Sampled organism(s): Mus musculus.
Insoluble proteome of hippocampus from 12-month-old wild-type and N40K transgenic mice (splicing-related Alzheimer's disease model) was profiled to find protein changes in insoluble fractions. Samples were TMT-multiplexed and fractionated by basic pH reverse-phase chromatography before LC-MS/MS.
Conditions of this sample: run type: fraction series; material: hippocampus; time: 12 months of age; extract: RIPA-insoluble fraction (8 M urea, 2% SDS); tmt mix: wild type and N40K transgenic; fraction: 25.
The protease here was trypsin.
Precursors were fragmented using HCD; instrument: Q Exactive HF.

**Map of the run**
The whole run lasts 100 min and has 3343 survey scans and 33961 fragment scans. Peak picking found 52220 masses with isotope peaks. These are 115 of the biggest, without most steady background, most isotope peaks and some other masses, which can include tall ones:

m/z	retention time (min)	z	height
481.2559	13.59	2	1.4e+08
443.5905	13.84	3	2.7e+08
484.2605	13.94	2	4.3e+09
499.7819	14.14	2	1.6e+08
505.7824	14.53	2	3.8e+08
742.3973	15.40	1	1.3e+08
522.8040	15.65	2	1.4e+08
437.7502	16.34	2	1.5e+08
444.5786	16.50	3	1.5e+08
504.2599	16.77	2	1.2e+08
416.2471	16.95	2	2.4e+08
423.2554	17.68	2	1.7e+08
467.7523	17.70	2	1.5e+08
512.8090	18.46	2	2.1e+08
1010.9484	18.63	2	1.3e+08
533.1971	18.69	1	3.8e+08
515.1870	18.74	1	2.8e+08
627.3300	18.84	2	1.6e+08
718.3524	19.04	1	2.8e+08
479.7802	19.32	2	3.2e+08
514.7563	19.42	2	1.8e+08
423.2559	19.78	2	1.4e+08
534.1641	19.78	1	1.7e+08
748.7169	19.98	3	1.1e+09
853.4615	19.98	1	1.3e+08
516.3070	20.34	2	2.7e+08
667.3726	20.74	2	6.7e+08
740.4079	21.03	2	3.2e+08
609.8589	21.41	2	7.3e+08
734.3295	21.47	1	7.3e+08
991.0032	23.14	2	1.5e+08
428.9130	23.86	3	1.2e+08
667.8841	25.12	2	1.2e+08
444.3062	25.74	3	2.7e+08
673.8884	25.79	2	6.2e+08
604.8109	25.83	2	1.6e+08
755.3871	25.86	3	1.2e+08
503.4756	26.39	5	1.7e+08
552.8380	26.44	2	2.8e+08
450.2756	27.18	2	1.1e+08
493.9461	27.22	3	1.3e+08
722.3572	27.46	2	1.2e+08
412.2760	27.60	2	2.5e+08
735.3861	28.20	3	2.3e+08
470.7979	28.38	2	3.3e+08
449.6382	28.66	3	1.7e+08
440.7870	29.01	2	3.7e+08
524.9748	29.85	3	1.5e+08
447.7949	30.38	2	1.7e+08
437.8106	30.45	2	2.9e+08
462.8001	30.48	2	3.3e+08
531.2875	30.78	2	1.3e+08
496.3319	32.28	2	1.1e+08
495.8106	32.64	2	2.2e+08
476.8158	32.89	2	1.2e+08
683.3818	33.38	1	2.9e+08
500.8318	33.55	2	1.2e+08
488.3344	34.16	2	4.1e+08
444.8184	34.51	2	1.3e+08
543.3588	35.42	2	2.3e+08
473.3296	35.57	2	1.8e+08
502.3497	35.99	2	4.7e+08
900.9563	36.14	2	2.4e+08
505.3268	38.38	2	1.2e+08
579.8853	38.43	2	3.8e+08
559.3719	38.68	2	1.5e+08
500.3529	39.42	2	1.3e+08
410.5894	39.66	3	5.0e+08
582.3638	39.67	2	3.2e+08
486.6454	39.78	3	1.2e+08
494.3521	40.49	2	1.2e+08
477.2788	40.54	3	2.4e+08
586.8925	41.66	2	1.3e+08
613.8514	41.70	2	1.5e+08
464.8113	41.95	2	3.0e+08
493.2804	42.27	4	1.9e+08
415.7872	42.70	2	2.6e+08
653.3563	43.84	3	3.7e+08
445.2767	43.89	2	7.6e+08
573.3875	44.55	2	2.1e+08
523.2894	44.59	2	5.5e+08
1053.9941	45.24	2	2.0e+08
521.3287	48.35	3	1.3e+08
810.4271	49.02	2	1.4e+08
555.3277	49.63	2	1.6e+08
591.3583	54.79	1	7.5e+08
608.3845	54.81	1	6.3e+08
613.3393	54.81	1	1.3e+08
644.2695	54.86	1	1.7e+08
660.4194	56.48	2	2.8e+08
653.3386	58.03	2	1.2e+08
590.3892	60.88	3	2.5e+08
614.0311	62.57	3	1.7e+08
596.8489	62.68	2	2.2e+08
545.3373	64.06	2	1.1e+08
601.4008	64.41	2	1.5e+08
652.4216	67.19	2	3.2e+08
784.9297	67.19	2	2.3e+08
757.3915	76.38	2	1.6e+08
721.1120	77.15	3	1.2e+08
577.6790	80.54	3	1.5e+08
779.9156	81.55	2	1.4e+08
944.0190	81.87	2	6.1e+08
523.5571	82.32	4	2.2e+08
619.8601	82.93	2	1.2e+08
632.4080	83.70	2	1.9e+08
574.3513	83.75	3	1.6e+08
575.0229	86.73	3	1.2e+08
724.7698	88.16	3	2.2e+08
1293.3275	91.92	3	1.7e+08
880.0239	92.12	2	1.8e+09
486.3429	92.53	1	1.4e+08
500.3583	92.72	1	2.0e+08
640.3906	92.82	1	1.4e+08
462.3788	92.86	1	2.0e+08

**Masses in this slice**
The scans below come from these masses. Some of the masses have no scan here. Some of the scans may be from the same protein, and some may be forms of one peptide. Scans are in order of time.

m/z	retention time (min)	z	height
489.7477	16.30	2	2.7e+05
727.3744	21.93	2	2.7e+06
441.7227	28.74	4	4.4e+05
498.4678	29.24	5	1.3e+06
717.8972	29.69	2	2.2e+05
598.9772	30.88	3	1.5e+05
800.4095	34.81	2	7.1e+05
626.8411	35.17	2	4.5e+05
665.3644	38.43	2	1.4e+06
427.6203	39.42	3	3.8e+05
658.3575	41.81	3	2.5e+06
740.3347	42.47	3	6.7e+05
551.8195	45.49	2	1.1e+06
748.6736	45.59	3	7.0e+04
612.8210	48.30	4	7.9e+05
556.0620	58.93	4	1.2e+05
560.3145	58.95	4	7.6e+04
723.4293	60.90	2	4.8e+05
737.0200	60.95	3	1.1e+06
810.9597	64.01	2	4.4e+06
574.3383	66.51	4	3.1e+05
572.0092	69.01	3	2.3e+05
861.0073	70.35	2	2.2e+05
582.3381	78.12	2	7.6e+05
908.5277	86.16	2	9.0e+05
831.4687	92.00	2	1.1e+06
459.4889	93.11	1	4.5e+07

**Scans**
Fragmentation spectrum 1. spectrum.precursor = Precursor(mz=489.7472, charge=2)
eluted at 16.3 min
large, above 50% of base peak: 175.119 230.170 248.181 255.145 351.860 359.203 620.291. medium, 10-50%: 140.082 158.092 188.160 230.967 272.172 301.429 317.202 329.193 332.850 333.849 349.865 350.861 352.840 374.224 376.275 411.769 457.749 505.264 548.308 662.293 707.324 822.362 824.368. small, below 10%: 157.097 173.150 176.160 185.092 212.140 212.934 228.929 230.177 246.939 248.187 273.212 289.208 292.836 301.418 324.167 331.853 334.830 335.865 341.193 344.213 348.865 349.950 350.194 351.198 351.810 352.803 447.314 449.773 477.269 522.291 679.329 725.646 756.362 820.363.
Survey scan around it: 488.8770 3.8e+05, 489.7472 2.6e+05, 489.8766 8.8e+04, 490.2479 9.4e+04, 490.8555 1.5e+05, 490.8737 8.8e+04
Putative peptide: (tmt)-SGMDSPR (prob. 0.99)
Fragment matches: [(175.119, "y1 +R"), (272.172, "y2 +P"), (359.203, "y3 +S"), (662.293, "y6 +GMD"), (317.202, "b1 +(tmt)-S"), (374.224, "b2 +G"), (505.264, "b3 +M"), (620.291, "b4 +D"), (707.324, "b5 +S"), (158.092, "y1-NH3"), (255.145, "y2-NH3"), (341.193, "y3-H2O"), (289.208, "a1"), (477.269, "a3"), (679.329, "a5"), (157.097, "int SP-CO"), (185.092, "int SP"), (230.170, "whole tag")]

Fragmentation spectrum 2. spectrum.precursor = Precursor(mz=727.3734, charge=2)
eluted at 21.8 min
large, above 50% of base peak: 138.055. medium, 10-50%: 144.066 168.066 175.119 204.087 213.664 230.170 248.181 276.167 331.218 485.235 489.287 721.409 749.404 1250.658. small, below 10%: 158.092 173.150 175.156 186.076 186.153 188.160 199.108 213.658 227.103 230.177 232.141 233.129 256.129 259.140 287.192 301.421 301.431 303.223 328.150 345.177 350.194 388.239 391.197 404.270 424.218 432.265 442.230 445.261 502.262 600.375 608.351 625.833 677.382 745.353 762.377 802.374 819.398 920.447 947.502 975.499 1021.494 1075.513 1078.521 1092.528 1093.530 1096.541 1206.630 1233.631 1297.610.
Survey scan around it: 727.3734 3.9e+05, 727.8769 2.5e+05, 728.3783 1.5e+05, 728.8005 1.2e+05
Putative peptide: (tmt)-TTGPYPETR with O-linked sugar of composition HexNAc1 (+203.079 Da); the site is not settled (prob. 0.90)
Fragment matches: [(175.119, "y1 +R"), (276.167, "y2 +T"), (502.262, "y4 +PE"), (762.377, "y6 +PY"), (819.398, "y7 +G"), (920.447, "y8 +T"), (331.218, "b1 +(tmt)-T"), (432.265, "b2 +T"), (489.287, "b3 +G"), (749.404, "b5 +PY"), (975.499, "b7 +PE"), (158.092, "y1-NH3"), (259.140, "y2-NH3"), (485.235, "y4-NH3"), (745.353, "y6-NH3"), (802.374, "y7-NH3"), (303.223, "a1"), (404.270, "a2"), (721.409, "a5"), (947.502, "a7"), (138.055, "HexNAc fragment"), (144.066, "HexNAc fragment"), (168.066, "HexNAc-2H2O"), (186.076, "HexNAc-H2O"), (204.087, "HexNAc"), (625.833, "Y0²⁺"), (1250.658, "Y0"), (199.108, "int PE-CO"), (227.103, "int PE"), (256.129, "int TGP"), (328.150, "int PET"), (230.170, "whole tag")]

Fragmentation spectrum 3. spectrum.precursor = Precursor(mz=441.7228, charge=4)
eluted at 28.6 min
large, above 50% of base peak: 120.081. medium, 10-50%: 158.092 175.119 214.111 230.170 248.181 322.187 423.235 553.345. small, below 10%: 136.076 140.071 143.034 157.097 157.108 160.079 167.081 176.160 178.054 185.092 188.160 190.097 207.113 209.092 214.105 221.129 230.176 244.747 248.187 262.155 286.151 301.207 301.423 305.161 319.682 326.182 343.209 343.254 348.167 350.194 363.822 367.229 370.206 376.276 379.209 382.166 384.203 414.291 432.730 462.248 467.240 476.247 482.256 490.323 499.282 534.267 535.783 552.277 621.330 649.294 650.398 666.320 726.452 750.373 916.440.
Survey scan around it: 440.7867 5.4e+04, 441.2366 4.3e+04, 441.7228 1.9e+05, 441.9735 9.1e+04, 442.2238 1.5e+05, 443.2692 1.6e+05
Putative peptide: (tmt)-HDREPSFNETFR (prob. 0.99)
Fragment matches: [(175.119, "y1 +R"), (322.187, "y2 +F"), (423.235, "y3 +T"), (552.277, "y4 +E"), (666.320, "y5 +N"), (367.229, "b1 +(tmt)-H"), (482.256, "b2 +D"), (319.682, "b3²⁺ +R"), (384.203, "b4²⁺ +E"), (432.730, "b5²⁺ +P"), (476.247, "b6²⁺ +S"), (157.108, "y1-H2O"), (158.092, "y1-NH3"), (305.161, "y2-NH3"), (534.267, "y4-H2O"), (649.294, "y5-NH3"), (621.330, "b3-NH3"), (750.373, "b4-NH3"), (467.240, "b6-H2O²⁺"), (157.097, "int PS-CO"), (167.081, "int PS-H2O"), (185.092, "int PS"), (286.151, "int RE"), (120.081, "imm. F"), (230.170, "whole tag")]

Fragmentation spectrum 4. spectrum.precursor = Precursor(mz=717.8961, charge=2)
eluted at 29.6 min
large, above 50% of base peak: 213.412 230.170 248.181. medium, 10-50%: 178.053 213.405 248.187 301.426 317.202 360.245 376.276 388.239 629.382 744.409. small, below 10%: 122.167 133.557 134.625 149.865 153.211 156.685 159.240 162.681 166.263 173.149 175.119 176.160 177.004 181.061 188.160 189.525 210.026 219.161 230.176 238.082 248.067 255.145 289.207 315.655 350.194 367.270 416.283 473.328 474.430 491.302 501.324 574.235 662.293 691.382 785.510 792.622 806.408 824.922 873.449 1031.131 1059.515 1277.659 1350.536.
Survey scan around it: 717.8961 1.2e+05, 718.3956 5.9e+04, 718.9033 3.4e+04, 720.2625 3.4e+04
Putative peptide: (tmt)-SALQDEADK(tmt) (prob. 0.99)
Fragment matches: [(376.276, "y1 +K(tmt)"), (491.302, "y2 +D"), (691.382, "y4 +EA"), (806.408, "y5 +D"), (317.202, "b1 +(tmt)-S"), (388.239, "b2 +A"), (501.324, "b3 +L"), (629.382, "b4 +Q"), (744.409, "b5 +D"), (873.449, "b6 +E"), (1059.515, "b8 +AD"), (289.207, "a1"), (360.245, "a2"), (473.328, "a3"), (230.170, "whole tag")]

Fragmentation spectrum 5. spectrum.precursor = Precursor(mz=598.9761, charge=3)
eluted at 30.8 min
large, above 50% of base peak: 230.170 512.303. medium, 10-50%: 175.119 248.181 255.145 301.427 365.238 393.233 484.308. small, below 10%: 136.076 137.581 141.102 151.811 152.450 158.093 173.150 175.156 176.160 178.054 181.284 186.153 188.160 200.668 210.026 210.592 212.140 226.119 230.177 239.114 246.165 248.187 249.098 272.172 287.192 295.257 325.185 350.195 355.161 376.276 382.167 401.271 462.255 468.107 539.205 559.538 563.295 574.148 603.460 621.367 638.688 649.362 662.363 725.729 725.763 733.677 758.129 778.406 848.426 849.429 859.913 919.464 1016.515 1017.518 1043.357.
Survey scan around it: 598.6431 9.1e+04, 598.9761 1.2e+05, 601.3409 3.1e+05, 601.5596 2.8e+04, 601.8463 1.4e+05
Putative peptide: (tmt)-GPQHEPAGEVGSFPR with an M+1 precursor (prob. 0.99)
Fragment matches: [(175.119, "y1 +R"), (272.172, "y2 +P"), (563.295, "y5 +GSF"), (662.363, "y6 +V"), (848.426, "y8 +GE"), (919.464, "y9 +A"), (1016.515, "y10 +P"), (287.192, "b1 +(tmt)-G"), (512.303, "b3 +PQ"), (649.362, "b4 +H"), (325.185, "b4²⁺"), (778.406, "b5 +E"), (158.093, "y1-NH3"), (255.145, "y2-NH3"), (484.308, "a3"), (621.367, "a4"), (226.119, "int PAG"), (355.161, "int EPAG"), (230.170, "whole tag"), (849.429, "y8 M+1"), (1017.518, "y10 M+1")]

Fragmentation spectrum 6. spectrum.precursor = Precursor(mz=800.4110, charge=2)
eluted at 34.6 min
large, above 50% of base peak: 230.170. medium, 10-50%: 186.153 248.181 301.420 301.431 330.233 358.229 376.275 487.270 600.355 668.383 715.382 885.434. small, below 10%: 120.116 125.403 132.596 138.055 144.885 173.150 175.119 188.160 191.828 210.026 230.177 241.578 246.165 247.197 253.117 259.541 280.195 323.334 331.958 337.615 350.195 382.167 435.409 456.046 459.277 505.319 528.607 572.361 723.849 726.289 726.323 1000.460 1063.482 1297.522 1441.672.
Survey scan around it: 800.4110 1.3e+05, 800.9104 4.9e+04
Putative peptide: (tmt)-QELDGC(cam)YEK(tmt) (prob. 0.99)
Fragment matches: [(376.275, "y1 +K(tmt)"), (505.319, "y2 +E"), (668.383, "y3 +Y"), (885.434, "y5 +GC(cam)"), (1000.460, "y6 +D"), (358.229, "b1 +(tmt)-Q"), (487.270, "b2 +E"), (600.355, "b3 +L"), (715.382, "b4 +D"), (330.233, "a1"), (459.277, "a2"), (572.361, "a3"), (230.170, "whole tag")]

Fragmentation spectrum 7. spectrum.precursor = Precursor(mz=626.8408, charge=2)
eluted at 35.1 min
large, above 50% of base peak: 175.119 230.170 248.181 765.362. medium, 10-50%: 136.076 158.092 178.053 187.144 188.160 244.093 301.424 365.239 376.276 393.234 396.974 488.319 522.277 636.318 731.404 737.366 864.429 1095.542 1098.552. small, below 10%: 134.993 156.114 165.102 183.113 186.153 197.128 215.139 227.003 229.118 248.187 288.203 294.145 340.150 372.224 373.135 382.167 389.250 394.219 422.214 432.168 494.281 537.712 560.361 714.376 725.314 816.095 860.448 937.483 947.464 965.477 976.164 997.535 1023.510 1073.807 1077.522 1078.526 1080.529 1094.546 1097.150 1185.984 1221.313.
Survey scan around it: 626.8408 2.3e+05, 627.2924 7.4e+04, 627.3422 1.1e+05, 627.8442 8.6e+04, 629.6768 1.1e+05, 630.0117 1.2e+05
Putative peptide: (tmt)-YENEVTLR (prob. 0.99)
Fragment matches: [(175.119, "y1 +R"), (288.203, "y2 +L"), (389.250, "y3 +T"), (488.319, "y4 +V"), (731.404, "y6 +NE"), (860.448, "y7 +E"), (393.234, "b1 +(tmt)-Y"), (522.277, "b2 +E"), (636.318, "b3 +N"), (765.362, "b4 +E"), (864.429, "b5 +V"), (965.477, "b6 +T"), (158.092, "y1-NH3"), (372.224, "y3-NH3"), (714.376, "y6-NH3"), (422.214, "y7-NH3²⁺"), (947.464, "b6-H2O"), (365.239, "a1"), (494.281, "a2"), (737.366, "a4"), (937.483, "a6"), (187.144, "int TL-CO"), (197.128, "int TL-H2O"), (215.139, "int TL"), (229.118, "int EV"), (244.093, "int EN"), (373.135, "int ENE"), (136.076, "imm. Y"), (230.170, "whole tag")]

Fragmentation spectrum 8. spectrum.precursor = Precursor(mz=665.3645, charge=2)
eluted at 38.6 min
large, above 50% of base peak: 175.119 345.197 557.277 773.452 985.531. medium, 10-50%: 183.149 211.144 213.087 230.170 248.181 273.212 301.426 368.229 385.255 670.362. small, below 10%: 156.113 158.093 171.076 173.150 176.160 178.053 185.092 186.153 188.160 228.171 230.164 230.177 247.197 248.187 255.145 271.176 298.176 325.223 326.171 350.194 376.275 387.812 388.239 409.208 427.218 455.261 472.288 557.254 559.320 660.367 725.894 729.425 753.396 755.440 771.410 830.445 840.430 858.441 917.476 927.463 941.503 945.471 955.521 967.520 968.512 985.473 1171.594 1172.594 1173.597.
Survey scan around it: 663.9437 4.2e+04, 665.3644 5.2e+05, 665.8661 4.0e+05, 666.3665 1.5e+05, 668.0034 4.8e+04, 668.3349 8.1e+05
Putative peptide: (tmt)-DPDITSSPIR (prob. 0.99)
Fragment matches: [(175.119, "y1 +R"), (385.255, "y3 +PI"), (472.288, "y4 +S"), (559.320, "y5 +S"), (660.367, "y6 +T"), (773.452, "y7 +I"), (985.531, "y9 +PD"), (345.197, "b1 +(tmt)-D"), (557.277, "b3 +PD"), (670.362, "b4 +I"), (771.410, "b5 +T"), (858.441, "b6 +S"), (945.471, "b7 +S"), (158.093, "y1-NH3"), (271.176, "y2-NH3"), (368.229, "y3-NH3"), (455.261, "y4-NH3"), (755.440, "y7-H2O"), (967.520, "y9-H2O"), (968.512, "y9-NH3"), (753.396, "b5-H2O"), (840.430, "b6-H2O"), (927.463, "b7-H2O"), (830.445, "a6"), (917.476, "a7"), (183.149, "int PI-CO"), (185.092, "int SP"), (211.144, "int PI"), (213.087, "int PD"), (298.176, "int SPI"), (326.171, "int PDI"), (427.218, "int PDIT"), (230.170, "whole tag")]

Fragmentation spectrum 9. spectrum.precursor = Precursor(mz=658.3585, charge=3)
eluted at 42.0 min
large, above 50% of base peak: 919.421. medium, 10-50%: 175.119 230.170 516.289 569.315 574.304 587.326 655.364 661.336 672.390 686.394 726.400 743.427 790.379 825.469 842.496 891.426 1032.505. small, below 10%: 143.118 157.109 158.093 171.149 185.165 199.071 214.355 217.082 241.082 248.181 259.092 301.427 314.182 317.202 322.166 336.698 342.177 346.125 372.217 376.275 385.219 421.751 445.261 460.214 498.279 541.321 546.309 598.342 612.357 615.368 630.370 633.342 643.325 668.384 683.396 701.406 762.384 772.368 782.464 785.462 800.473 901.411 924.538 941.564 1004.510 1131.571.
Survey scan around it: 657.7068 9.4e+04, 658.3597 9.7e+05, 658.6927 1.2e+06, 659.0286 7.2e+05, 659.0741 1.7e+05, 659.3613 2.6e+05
Putative peptide: (tmt)-SQESEELVVAGGGGLRR (prob. 0.99)
Fragment matches: [(175.119, "y1 +R"), (615.368, "y6"), (672.390, "y7 +G"), (336.698, "y7²⁺"), (743.427, "y8 +A"), (372.217, "y8²⁺"), (842.496, "y9 +V"), (421.751, "y9²⁺"), (941.564, "y10 +V"), (317.202, "b1 +(tmt)-S"), (445.261, "b2 +Q"), (574.304, "b3 +E"), (661.336, "b4 +S"), (790.379, "b5 +E"), (919.421, "b6 +E"), (1032.505, "b7 +L"), (1131.571, "b8 +V"), (157.109, "y1-H2O"), (158.093, "y1-NH3"), (541.321, "y5-NH3"), (598.342, "y6-NH3"), (655.364, "y7-NH3"), (726.400, "y8-NH3"), (825.469, "y9-NH3"), (924.538, "y10-NH3"), (643.325, "b4-H2O"), (772.368, "b5-H2O"), (901.411, "b6-H2O"), (546.309, "a3"), (633.342, "a4"), (762.384, "a5"), (891.426, "a6"), (1004.510, "a7"), (199.071, "int ES-H2O"), (217.082, "int ES"), (241.082, "int EE-H2O"), (259.092, "int EE"), (346.125, "int ESE"), (230.170, "whole tag")]

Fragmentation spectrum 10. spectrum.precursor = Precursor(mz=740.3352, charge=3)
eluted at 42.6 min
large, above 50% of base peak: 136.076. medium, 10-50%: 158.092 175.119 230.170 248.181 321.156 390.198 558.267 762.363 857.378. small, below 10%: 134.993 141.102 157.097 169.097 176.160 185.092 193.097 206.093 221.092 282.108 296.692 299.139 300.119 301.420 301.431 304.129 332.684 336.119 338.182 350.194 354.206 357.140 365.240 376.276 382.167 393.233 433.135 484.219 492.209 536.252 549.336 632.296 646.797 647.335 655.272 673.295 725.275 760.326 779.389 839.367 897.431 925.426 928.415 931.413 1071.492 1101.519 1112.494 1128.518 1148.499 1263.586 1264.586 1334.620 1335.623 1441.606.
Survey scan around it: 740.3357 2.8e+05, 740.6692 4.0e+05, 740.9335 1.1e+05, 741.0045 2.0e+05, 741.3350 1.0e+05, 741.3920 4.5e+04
Putative peptide: (tmt)-YRDN(deam)YEGYAPSDGYYR (prob. 0.99)
Fragment matches: [(175.119, "y1 +R"), (338.182, "y2 +Y"), (558.267, "y4 +GY"), (673.295, "y5 +D"), (760.326, "y6 +S"), (857.378, "y7 +P"), (928.415, "y8 +A"), (1148.499, "y10 +GY"), (393.233, "b1 +(tmt)-Y"), (549.336, "b2 +R"), (332.684, "b3²⁺ +D"), (779.389, "b4 +N(deam)"), (390.198, "b4²⁺"), (1071.492, "b6 +YE"), (536.252, "b6²⁺"), (1128.518, "b7 +G"), (158.092, "y1-NH3"), (321.156, "y2-NH3"), (484.219, "y3-NH3"), (839.367, "y7-H2O"), (647.335, "b3-NH3"), (762.363, "b4-NH3"), (925.426, "b5-NH3"), (365.240, "a1"), (141.102, "int AP-CO"), (157.097, "int PS-CO"), (169.097, "int AP"), (185.092, "int PS"), (193.097, "int GY-CO"), (221.092, "int GY"), (282.108, "int PSD-H2O"), (300.119, "int PSD"), (336.119, "int DGY"), (357.140, "int PSDG"), (136.076, "imm. Y"), (230.170, "whole tag")]

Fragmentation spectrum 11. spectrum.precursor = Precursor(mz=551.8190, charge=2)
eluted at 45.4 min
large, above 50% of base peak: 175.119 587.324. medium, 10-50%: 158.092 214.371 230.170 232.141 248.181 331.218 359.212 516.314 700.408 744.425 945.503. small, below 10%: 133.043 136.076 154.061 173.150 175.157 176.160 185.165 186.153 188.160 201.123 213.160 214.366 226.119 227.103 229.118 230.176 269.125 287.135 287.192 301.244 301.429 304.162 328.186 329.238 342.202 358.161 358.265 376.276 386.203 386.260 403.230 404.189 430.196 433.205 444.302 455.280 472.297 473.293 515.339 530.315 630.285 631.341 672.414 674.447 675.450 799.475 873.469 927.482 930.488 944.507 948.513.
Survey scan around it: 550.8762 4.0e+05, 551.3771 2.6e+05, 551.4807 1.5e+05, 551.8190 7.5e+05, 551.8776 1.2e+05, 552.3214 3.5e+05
Putative peptide: (tmt)-ELDLVER (prob. 0.99)
Fragment matches: [(175.119, "y1 +R"), (304.162, "y2 +E"), (403.230, "y3 +V"), (516.314, "y4 +L"), (631.341, "y5 +D"), (744.425, "y6 +L"), (359.212, "b1 +(tmt)-E"), (472.297, "b2 +L"), (587.324, "b3 +D"), (700.408, "b4 +L"), (799.475, "b5 +V"), (158.092, "y1-NH3"), (287.135, "y2-NH3"), (386.203, "y3-NH3"), (331.218, "a1"), (444.302, "a2"), (672.414, "a4"), (185.165, "int LV-CO"), (201.123, "int LD-CO"), (213.160, "int LV"), (229.118, "int LD"), (328.186, "int DLV"), (342.202, "int LDL"), (230.170, "whole tag")]

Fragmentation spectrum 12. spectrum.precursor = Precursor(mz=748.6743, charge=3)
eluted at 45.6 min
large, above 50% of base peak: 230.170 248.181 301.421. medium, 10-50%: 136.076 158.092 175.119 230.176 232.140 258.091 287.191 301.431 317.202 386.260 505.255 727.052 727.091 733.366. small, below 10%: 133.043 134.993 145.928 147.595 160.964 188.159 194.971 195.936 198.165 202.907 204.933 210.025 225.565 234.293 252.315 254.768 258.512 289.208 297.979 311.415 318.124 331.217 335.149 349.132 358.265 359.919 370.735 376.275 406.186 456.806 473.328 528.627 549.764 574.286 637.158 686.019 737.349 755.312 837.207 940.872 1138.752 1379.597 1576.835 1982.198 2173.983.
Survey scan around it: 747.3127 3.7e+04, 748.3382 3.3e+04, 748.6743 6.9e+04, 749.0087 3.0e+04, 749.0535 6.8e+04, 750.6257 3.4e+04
Putative peptide: (tmt)-SPC(cam)YIDRDC(cam)DLDVAC(cam)R (prob. 0.98)
Fragment matches: [(175.119, "y1 +R"), (335.149, "y2 +C(cam)"), (406.186, "y3 +A"), (505.255, "y4 +V"), (733.366, "y6 +LD"), (317.202, "b1 +(tmt)-S"), (574.286, "b3 +PC(cam)"), (737.349, "b4 +Y"), (158.092, "y1-NH3"), (318.124, "y2-NH3"), (1379.597, "b9-NH3"), (289.208, "a1"), (386.260, "a2"), (133.043, "imm. C(cam)"), (136.076, "imm. Y"), (230.170, "whole tag")]

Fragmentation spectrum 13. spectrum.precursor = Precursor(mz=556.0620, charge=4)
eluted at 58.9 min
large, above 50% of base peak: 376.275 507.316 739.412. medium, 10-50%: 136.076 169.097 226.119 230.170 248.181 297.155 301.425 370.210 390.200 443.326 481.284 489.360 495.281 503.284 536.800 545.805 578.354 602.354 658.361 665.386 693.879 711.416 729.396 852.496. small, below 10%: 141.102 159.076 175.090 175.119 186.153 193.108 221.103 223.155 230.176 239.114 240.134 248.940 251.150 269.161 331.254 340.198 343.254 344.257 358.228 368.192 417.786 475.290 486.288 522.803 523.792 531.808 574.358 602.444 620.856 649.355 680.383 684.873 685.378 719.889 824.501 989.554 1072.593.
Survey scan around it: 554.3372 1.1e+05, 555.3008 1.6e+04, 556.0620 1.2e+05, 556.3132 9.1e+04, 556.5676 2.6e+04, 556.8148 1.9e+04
Putative peptide: (tmt)-C(cam)IVHIHTPAGAAVSAMK(tmt) (prob. 0.90)
Fragment matches: [(376.275, "y1 +K(tmt)"), (507.316, "y2 +M"), (578.354, "y3 +A"), (665.386, "y4 +S"), (685.378, "y12²⁺"), (390.200, "b1 +(tmt)-C(cam)"), (503.284, "b2 +I"), (602.354, "b3 +V"), (739.412, "b4 +H"), (370.210, "b4²⁺"), (852.496, "b5 +I"), (989.554, "b6 +H"), (495.281, "b6²⁺"), (545.805, "b7²⁺ +T"), (658.361, "b10²⁺ +PAG"), (693.879, "b11²⁺ +A"), (729.396, "b12²⁺ +A"), (1072.593, "b7-H2O"), (536.800, "b7-H2O²⁺"), (649.355, "b10-H2O²⁺"), (684.873, "b11-H2O²⁺"), (475.290, "a2"), (574.358, "a3"), (711.416, "a4"), (824.501, "a5"), (141.102, "int PA-CO"), (159.076, "int SA"), (169.097, "int PA"), (221.103, "int HT-H2O"), (223.155, "int HI-CO"), (226.119, "int PAG"), (239.114, "int HT"), (251.150, "int HI"), (297.155, "int PAGA"), (368.192, "int PAGAA"), (230.170, "whole tag")]

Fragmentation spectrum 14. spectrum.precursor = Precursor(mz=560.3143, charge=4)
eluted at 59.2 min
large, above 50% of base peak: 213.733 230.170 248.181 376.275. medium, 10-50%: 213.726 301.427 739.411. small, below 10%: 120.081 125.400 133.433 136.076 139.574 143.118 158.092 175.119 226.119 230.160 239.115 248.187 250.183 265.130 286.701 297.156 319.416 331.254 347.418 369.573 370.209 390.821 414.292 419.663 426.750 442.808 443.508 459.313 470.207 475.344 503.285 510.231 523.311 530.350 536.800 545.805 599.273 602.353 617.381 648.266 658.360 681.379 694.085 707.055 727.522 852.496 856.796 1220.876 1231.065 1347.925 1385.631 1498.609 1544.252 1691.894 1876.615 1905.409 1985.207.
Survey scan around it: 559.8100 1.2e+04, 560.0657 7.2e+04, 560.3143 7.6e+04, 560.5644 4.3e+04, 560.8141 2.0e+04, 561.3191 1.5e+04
Putative peptide: (tmt)-C(cam)IVHIHTPAGAAVSAM(ox)K(tmt) with an M+1 precursor (prob. 0.99)
Fragment matches: [(376.275, "y1 +K(tmt)"), (523.311, "y2 +M(ox)"), (681.379, "y4 +SA"), (503.285, "b2 +(tmt)-C(cam)I"), (602.353, "b3 +V"), (739.411, "b4 +H"), (370.209, "b4²⁺"), (852.496, "b5 +I"), (426.750, "b5²⁺"), (545.805, "b7²⁺ +HT"), (658.360, "b10²⁺ +PAG"), (459.313, "y2-CH4SO"), (530.350, "y3-CH4SO"), (617.381, "y4-CH4SO"), (536.800, "b7-H2O²⁺"), (226.119, "int PAG"), (297.156, "int PAGA"), (230.170, "whole tag")]

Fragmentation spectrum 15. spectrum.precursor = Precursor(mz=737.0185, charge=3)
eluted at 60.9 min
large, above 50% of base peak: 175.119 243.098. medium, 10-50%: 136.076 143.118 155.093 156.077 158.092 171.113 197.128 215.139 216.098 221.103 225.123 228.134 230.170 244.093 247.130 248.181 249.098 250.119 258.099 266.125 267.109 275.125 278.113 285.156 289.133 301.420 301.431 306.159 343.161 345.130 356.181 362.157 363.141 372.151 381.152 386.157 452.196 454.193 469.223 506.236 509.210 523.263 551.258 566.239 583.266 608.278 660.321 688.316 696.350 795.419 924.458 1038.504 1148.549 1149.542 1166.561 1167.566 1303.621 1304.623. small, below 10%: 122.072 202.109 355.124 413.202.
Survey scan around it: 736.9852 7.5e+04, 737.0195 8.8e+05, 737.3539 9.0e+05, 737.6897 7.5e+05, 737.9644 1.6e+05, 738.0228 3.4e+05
Putative peptide: (ac)-AELGLNEHHQNEVINYMR (prob. 0.99)
Fragment matches: [(175.119, "y1 +R"), (306.159, "y2 +M"), (469.223, "y3 +Y"), (583.266, "y4 +N"), (696.350, "y5 +I"), (795.419, "y6 +V"), (924.458, "y7 +E"), (1038.504, "y8 +N"), (1166.561, "y9 +Q"), (1303.621, "y10 +H"), (243.098, "b2 +(ac)-AE"), (356.181, "b3 +L"), (413.202, "b4 +G"), (158.092, "y1-NH3"), (289.133, "y2-NH3"), (452.196, "y3-NH3"), (566.239, "y4-NH3"), (1148.549, "y9-H2O"), (1149.542, "y9-NH3"), (143.118, "int LG-CO"), (171.113, "int LG"), (216.098, "int NE-CO"), (228.134, "int LN"), (244.093, "int NE"), (247.130, "int HH-CO"), (249.098, "int EH-H2O"), (250.119, "int NY-CO"), (266.125, "int HQ"), (267.109, "int EH"), (275.125, "int HH"), (278.113, "int NY"), (285.156, "int GLN"), (343.161, "int NEV"), (363.141, "int NEH-H2O"), (372.151, "int QNE"), (381.152, "int NEH"), (509.210, "int HQNE"), (136.076, "imm. Y"), (1167.566, "y9 M+1"), (1304.623, "y10 M+1")]

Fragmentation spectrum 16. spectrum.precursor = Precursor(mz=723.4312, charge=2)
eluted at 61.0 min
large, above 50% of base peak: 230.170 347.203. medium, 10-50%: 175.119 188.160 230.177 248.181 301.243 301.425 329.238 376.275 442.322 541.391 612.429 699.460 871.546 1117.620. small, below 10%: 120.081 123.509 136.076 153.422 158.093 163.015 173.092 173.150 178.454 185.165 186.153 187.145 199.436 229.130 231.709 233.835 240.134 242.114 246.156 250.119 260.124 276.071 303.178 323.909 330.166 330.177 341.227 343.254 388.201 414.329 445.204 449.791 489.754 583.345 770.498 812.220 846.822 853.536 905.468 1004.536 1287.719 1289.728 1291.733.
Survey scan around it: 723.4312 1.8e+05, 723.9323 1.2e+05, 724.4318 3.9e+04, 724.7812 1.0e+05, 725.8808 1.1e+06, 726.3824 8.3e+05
Putative peptide: (tmt)-VLVASATLDTAR (prob. 0.99)
Fragment matches: [(175.119, "y1 +R"), (246.156, "y2 +A"), (347.203, "y3 +T"), (905.468, "y9"), (1004.536, "y10 +V"), (1117.620, "y11 +L"), (329.238, "b1 +(tmt)-V"), (442.322, "b2 +L"), (541.391, "b3 +V"), (612.429, "b4 +A"), (699.460, "b5 +S"), (770.498, "b6 +A"), (871.546, "b7 +T"), (158.093, "y1-NH3"), (229.130, "y2-NH3"), (330.177, "y3-NH3"), (445.204, "y4-NH3"), (853.536, "b7-H2O"), (301.243, "a1"), (414.329, "a2"), (173.092, "int AT"), (242.114, "int SAT-H2O"), (260.124, "int SAT"), (330.166, "int TLD"), (230.170, "whole tag")]

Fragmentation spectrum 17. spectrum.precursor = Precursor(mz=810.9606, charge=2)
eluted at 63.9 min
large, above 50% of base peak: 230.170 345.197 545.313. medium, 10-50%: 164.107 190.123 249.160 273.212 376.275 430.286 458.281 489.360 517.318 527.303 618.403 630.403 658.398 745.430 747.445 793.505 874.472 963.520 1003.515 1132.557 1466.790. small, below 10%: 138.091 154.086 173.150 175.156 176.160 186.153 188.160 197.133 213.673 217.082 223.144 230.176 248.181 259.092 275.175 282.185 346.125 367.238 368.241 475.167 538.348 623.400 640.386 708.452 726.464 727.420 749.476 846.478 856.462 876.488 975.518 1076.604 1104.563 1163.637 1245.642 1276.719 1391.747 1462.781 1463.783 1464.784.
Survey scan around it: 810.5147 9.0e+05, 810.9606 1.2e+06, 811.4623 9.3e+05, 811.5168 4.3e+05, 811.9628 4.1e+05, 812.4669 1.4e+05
Putative peptide: (tmt)-DISISEEEIK(tmt) (prob. 0.99)
Fragment matches: [(376.275, "y1 +K(tmt)"), (489.360, "y2 +I"), (618.403, "y3 +E"), (747.445, "y4 +E"), (876.488, "y5 +E"), (963.520, "y6 +S"), (1076.604, "y7 +I"), (1163.637, "y8 +S"), (1276.719, "y9 +I"), (345.197, "b1 +(tmt)-D"), (458.281, "b2 +I"), (545.313, "b3 +S"), (658.398, "b4 +I"), (745.430, "b5 +S"), (874.472, "b6 +E"), (1003.515, "b7 +E"), (1132.557, "b8 +E"), (1245.642, "b9 +I"), (527.303, "b3-H2O"), (640.386, "b4-H2O"), (727.420, "b5-H2O"), (856.462, "b6-H2O"), (430.286, "a2"), (517.318, "a3"), (630.403, "a4"), (846.478, "a6"), (975.518, "a7"), (1104.563, "a8"), (217.082, "int SE"), (259.092, "int EE"), (346.125, "int SEE"), (475.167, "int SEEE"), (230.170, "whole tag")]

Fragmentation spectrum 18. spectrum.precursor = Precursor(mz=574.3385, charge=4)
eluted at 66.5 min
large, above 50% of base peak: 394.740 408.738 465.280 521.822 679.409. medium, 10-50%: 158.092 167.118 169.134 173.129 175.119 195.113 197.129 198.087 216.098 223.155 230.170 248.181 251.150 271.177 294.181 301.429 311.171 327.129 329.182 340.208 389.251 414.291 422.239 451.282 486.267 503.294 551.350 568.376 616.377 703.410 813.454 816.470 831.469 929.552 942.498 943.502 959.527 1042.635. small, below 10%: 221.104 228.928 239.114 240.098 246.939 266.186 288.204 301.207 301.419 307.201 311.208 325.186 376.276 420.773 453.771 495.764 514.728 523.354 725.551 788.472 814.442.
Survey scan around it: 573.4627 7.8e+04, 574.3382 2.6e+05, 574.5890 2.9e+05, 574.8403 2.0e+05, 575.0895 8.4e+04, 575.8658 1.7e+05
Putative peptide: (tmt)-AIHQHLLPPVQQSLNTLR (prob. 0.99)
Fragment matches: [(175.119, "y1 +R"), (288.204, "y2 +L"), (389.251, "y3 +T"), (503.294, "y4 +N"), (616.377, "y5 +L"), (703.410, "y6 +S"), (831.469, "y7 +Q"), (959.527, "y8 +Q"), (301.207, "b1 +(tmt)-A"), (414.291, "b2 +I"), (551.350, "b3 +H"), (679.409, "b4 +Q"), (340.208, "b4²⁺"), (816.470, "b5 +H"), (408.738, "b5²⁺"), (929.552, "b6 +L"), (465.280, "b6²⁺"), (1042.635, "b7 +L"), (521.822, "b7²⁺"), (158.092, "y1-NH3"), (271.177, "y2-NH3"), (486.267, "y4-NH3"), (813.454, "y7-H2O"), (814.442, "y7-NH3"), (942.498, "y8-NH3"), (523.354, "a3"), (788.472, "a5"), (167.118, "int PP-CO"), (169.134, "int PV-CO"), (195.113, "int PP"), (197.129, "int PV"), (198.087, "int QS-H2O"), (216.098, "int QS"), (223.155, "int IH-CO"), (251.150, "int IH"), (294.181, "int PPV"), (311.171, "int QSL-H2O"), (325.186, "int PVQ"), (329.182, "int QSL"), (422.239, "int PPVQ"), (230.170, "whole tag"), (943.502, "y8-NH3 M+1")]

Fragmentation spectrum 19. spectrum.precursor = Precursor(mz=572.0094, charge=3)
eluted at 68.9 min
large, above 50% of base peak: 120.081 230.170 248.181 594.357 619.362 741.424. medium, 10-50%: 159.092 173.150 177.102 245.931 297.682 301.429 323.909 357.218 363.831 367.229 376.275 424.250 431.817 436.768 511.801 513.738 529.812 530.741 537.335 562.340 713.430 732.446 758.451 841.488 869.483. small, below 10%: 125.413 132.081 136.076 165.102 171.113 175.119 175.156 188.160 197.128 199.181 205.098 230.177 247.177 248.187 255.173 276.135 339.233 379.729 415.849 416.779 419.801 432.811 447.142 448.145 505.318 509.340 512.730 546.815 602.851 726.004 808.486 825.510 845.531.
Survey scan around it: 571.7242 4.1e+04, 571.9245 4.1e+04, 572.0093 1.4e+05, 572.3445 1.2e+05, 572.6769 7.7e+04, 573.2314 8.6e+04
Putative peptide: (tmt)-HGLGFQIIGGEK(tmt) (prob. 0.99)
Fragment matches: [(376.275, "y1 +K(tmt)"), (505.318, "y2 +E"), (562.340, "y3 +G"), (619.362, "y4 +G"), (732.446, "y5 +I"), (845.531, "y6 +I"), (367.229, "b1 +(tmt)-H"), (424.250, "b2 +G"), (537.335, "b3 +L"), (594.357, "b4 +G"), (297.682, "b4²⁺"), (741.424, "b5 +F"), (869.483, "b6 +Q"), (339.233, "a1"), (509.340, "a3"), (713.430, "a5"), (841.488, "a6"), (171.113, "int GL"), (177.102, "int GF-CO"), (205.098, "int GF"), (276.135, "int FQ"), (120.081, "imm. F"), (230.170, "whole tag")]

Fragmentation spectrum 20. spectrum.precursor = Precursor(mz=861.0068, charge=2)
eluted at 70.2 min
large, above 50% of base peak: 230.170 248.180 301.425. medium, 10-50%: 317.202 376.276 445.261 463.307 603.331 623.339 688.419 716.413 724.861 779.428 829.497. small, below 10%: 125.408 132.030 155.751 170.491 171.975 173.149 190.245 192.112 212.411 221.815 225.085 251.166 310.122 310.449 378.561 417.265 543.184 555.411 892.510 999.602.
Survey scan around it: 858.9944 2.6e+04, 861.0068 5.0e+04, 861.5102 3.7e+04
Putative peptide: (tmt)-SQTGILLGVC(cam)SK(tmt) (prob. 0.99)
Fragment matches: [(376.276, "y1 +K(tmt)"), (463.307, "y2 +S"), (623.339, "y3 +C(cam)"), (779.428, "y5 +GV"), (892.510, "y6 +L"), (317.202, "b1 +(tmt)-S"), (445.261, "b2 +Q"), (603.331, "b4 +TG"), (716.413, "b5 +I"), (829.497, "b6 +L"), (999.602, "b8 +LG"), (417.265, "a2"), (688.419, "a5"), (230.170, "whole tag")]

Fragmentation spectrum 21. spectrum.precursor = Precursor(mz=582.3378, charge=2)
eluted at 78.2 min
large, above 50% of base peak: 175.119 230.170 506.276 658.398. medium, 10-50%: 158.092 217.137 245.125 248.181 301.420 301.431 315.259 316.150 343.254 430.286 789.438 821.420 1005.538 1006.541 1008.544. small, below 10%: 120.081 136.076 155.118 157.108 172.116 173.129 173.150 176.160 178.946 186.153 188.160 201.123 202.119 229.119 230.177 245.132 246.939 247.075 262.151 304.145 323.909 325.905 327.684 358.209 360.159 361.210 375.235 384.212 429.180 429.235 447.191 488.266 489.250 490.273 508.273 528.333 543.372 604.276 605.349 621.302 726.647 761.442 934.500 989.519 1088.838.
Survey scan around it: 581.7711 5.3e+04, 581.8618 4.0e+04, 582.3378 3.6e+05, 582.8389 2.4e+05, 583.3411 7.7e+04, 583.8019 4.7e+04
Putative peptide: (tmt)-ISLDMLSR (prob. 0.99)
Fragment matches: [(175.119, "y1 +R"), (262.151, "y2 +S"), (375.235, "y3 +L"), (506.276, "y4 +M"), (621.302, "y5 +D"), (821.420, "y7 +SL"), (343.254, "b1 +(tmt)-I"), (430.286, "b2 +S"), (543.372, "b3 +L"), (658.398, "b4 +D"), (789.438, "b5 +M"), (157.108, "y1-H2O"), (158.092, "y1-NH3"), (245.125, "y2-NH3"), (358.209, "y3-NH3"), (488.266, "y4-H2O"), (489.250, "y4-NH3"), (245.132, "y4-NH3²⁺"), (604.276, "y5-NH3"), (315.259, "a1"), (761.442, "a5"), (173.129, "int SL-CO"), (201.123, "int SL"), (229.119, "int LD"), (247.075, "int DM"), (316.150, "int SLD"), (360.159, "int LDM"), (447.191, "int SLDM"), (230.170, "whole tag")]

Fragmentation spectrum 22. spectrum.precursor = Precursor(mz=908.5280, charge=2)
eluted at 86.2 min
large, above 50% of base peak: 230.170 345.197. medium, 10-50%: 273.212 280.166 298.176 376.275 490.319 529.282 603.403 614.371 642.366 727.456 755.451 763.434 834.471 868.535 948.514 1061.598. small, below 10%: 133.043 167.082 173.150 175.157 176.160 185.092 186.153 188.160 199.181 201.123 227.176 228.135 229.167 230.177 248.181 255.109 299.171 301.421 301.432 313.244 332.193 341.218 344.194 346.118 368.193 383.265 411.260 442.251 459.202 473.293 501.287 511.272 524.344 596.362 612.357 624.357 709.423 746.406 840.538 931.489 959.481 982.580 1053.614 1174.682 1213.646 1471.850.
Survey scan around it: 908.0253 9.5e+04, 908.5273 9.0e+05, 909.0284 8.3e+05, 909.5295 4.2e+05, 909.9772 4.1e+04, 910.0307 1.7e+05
Putative peptide: (tmt)-DPSLLINAC(cam)LNK(tmt) (prob. 0.99)
Fragment matches: [(376.275, "y1 +K(tmt)"), (490.319, "y2 +N"), (603.403, "y3 +L"), (763.434, "y4 +C(cam)"), (834.471, "y5 +A"), (948.514, "y6 +N"), (1061.598, "y7 +I"), (1174.682, "y8 +L"), (1471.850, "y11 +PSL"), (345.197, "b1 +(tmt)-D"), (442.251, "b2 +P"), (529.282, "b3 +S"), (642.366, "b4 +L"), (755.451, "b5 +L"), (868.535, "b6 +I"), (982.580, "b7 +N"), (1053.614, "b8 +A"), (1213.646, "b9 +C(cam)"), (473.293, "y2-NH3"), (746.406, "y4-NH3"), (931.489, "y6-NH3"), (511.272, "b3-H2O"), (624.357, "b4-H2O"), (501.287, "a3"), (614.371, "a4"), (727.456, "a5"), (840.538, "a6"), (167.082, "int PS-H2O"), (185.092, "int PS"), (199.181, "int LL-CO"), (201.123, "int SL"), (227.176, "int LL"), (228.135, "int IN"), (280.166, "int PSL-H2O"), (298.176, "int PSL"), (299.171, "int INA"), (341.218, "int LIN"), (346.118, "int NAC(cam)"), (411.260, "int PSLL"), (459.202, "int INAC(cam)"), (524.344, "int PSLLI"), (133.043, "imm. C(cam)"), (230.170, "whole tag")]

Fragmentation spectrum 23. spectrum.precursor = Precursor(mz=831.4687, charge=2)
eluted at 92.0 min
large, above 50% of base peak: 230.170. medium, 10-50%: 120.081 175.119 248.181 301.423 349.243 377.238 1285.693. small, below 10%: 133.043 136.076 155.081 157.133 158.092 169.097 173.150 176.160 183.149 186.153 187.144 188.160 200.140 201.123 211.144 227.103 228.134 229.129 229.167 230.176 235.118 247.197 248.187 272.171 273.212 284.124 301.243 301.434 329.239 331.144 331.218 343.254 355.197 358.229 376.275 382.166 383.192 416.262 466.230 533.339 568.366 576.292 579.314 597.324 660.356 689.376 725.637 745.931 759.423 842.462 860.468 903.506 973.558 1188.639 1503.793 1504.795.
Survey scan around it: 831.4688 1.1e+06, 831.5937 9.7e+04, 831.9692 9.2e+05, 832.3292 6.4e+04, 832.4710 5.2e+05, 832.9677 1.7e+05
Putative peptide: (tmt)-FPGEVTLLC(cam)GIAR (prob. 0.99)
Fragment matches: [(175.119, "y1 +R"), (416.262, "y4 +GIA"), (576.292, "y5 +C(cam)"), (689.376, "y6 +L"), (903.506, "y8 +TL"), (1188.639, "y11 +GEV"), (1285.693, "y12 +P"), (377.238, "b1 +(tmt)-F"), (660.356, "b4 +PGE"), (759.423, "b5 +V"), (860.468, "b6 +T"), (973.558, "b7 +L"), (158.092, "y1-NH3"), (229.129, "y2-NH3"), (842.462, "b6-H2O"), (349.243, "a1"), (284.124, "int PGE"), (331.144, "int LC(cam)G"), (383.192, "int PGEV"), (597.324, "int PGEVTL"), (120.081, "imm. F"), (133.043, "imm. C(cam)"), (230.170, "whole tag")]

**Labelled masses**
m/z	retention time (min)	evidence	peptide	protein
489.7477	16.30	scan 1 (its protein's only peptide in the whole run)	(tmt)-SGMDSPR	Wipf1 (rests on one peptide)
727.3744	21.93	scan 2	(tmt)-TTGPYPETR and O-linked sugar of composition HexNAc1 (+203.079 Da), position not fixed by the fragments	Pclo
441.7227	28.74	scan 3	(tmt)-HDREPSFNETFR	Pclo
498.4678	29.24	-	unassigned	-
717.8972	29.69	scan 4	(tmt)-SALQDEADK(tmt)	Pclo
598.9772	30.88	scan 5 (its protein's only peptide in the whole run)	(tmt)-GPQHEPAGEVGSFPR with an M+1 precursor	Cul9 (rests on one peptide)
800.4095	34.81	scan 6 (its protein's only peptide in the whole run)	(tmt)-QELDGC(cam)YEK(tmt)	Amot (rests on one peptide)
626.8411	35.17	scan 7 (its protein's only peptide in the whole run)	(tmt)-YENEVTLR	Krt10 (or a close relative), a contaminant (rests on one peptide)
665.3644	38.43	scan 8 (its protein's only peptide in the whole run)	(tmt)-DPDITSSPIR	Cdh8 (rests on one peptide)
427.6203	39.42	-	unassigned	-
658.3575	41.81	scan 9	(tmt)-SQESEELVVAGGGGLRR	Pclo
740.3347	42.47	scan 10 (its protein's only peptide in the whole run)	(tmt)-YRDN(deam)YEGYAPSDGYYR	Sv2b (rests on one peptide)
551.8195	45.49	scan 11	(tmt)-ELDLVER	Pclo
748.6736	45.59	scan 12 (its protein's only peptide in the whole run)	(tmt)-SPC(cam)YIDRDC(cam)DLDVAC(cam)R	Aldh3a2 (rests on one peptide)
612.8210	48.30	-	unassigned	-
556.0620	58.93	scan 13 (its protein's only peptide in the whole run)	(tmt)-C(cam)IVHIHTPAGAAVSAMK(tmt)	Add1 (rests on one peptide)
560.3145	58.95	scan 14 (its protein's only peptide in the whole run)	(tmt)-C(cam)IVHIHTPAGAAVSAM(ox)K(tmt) with an M+1 precursor	Add1 (rests on one peptide)
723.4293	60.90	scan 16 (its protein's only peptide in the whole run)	(tmt)-VLVASATLDTAR	Dhx16 (rests on one peptide)
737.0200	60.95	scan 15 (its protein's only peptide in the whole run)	(ac)-AELGLNEHHQNEVINYMR	Lztfl1 (rests on one peptide)
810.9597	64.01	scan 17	(tmt)-DISISEEEIK(tmt)	Pclo
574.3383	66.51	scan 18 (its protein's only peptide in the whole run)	(tmt)-AIHQHLLPPVQQSLNTLR	Prom1 (rests on one peptide)
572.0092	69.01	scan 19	(tmt)-HGLGFQIIGGEK(tmt)	Ptpn13
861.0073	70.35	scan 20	(tmt)-SQTGILLGVC(cam)SK(tmt)	Ptpn13
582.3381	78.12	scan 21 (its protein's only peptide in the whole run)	(tmt)-ISLDMLSR	Lrsam1 (rests on one peptide)
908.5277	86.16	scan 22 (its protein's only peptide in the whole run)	(tmt)-DPSLLINAC(cam)LNK(tmt)	Wdr13 (rests on one peptide)
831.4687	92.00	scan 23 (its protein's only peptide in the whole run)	(tmt)-FPGEVTLLC(cam)GIAR	Ttc8 (rests on one peptide)
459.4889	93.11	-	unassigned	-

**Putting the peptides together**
- Scans 2, 3, 4, 9, 11 and 17: 6 peptides of Protein piccolo (Pclo, Q9QYX7). These scans cover residues 1396-1405, 1585-1601, 2971-2979, 3697-3703, 4201-4209 and 5000-5011 of its 5068 residues.
- Scans 19 and 20: 2 peptides of Tyrosine-protein phosphatase non-receptor type 13 (Ptpn13, Q64512). These scans cover residues 782-793 and 1093-1104 of its 2453 residues.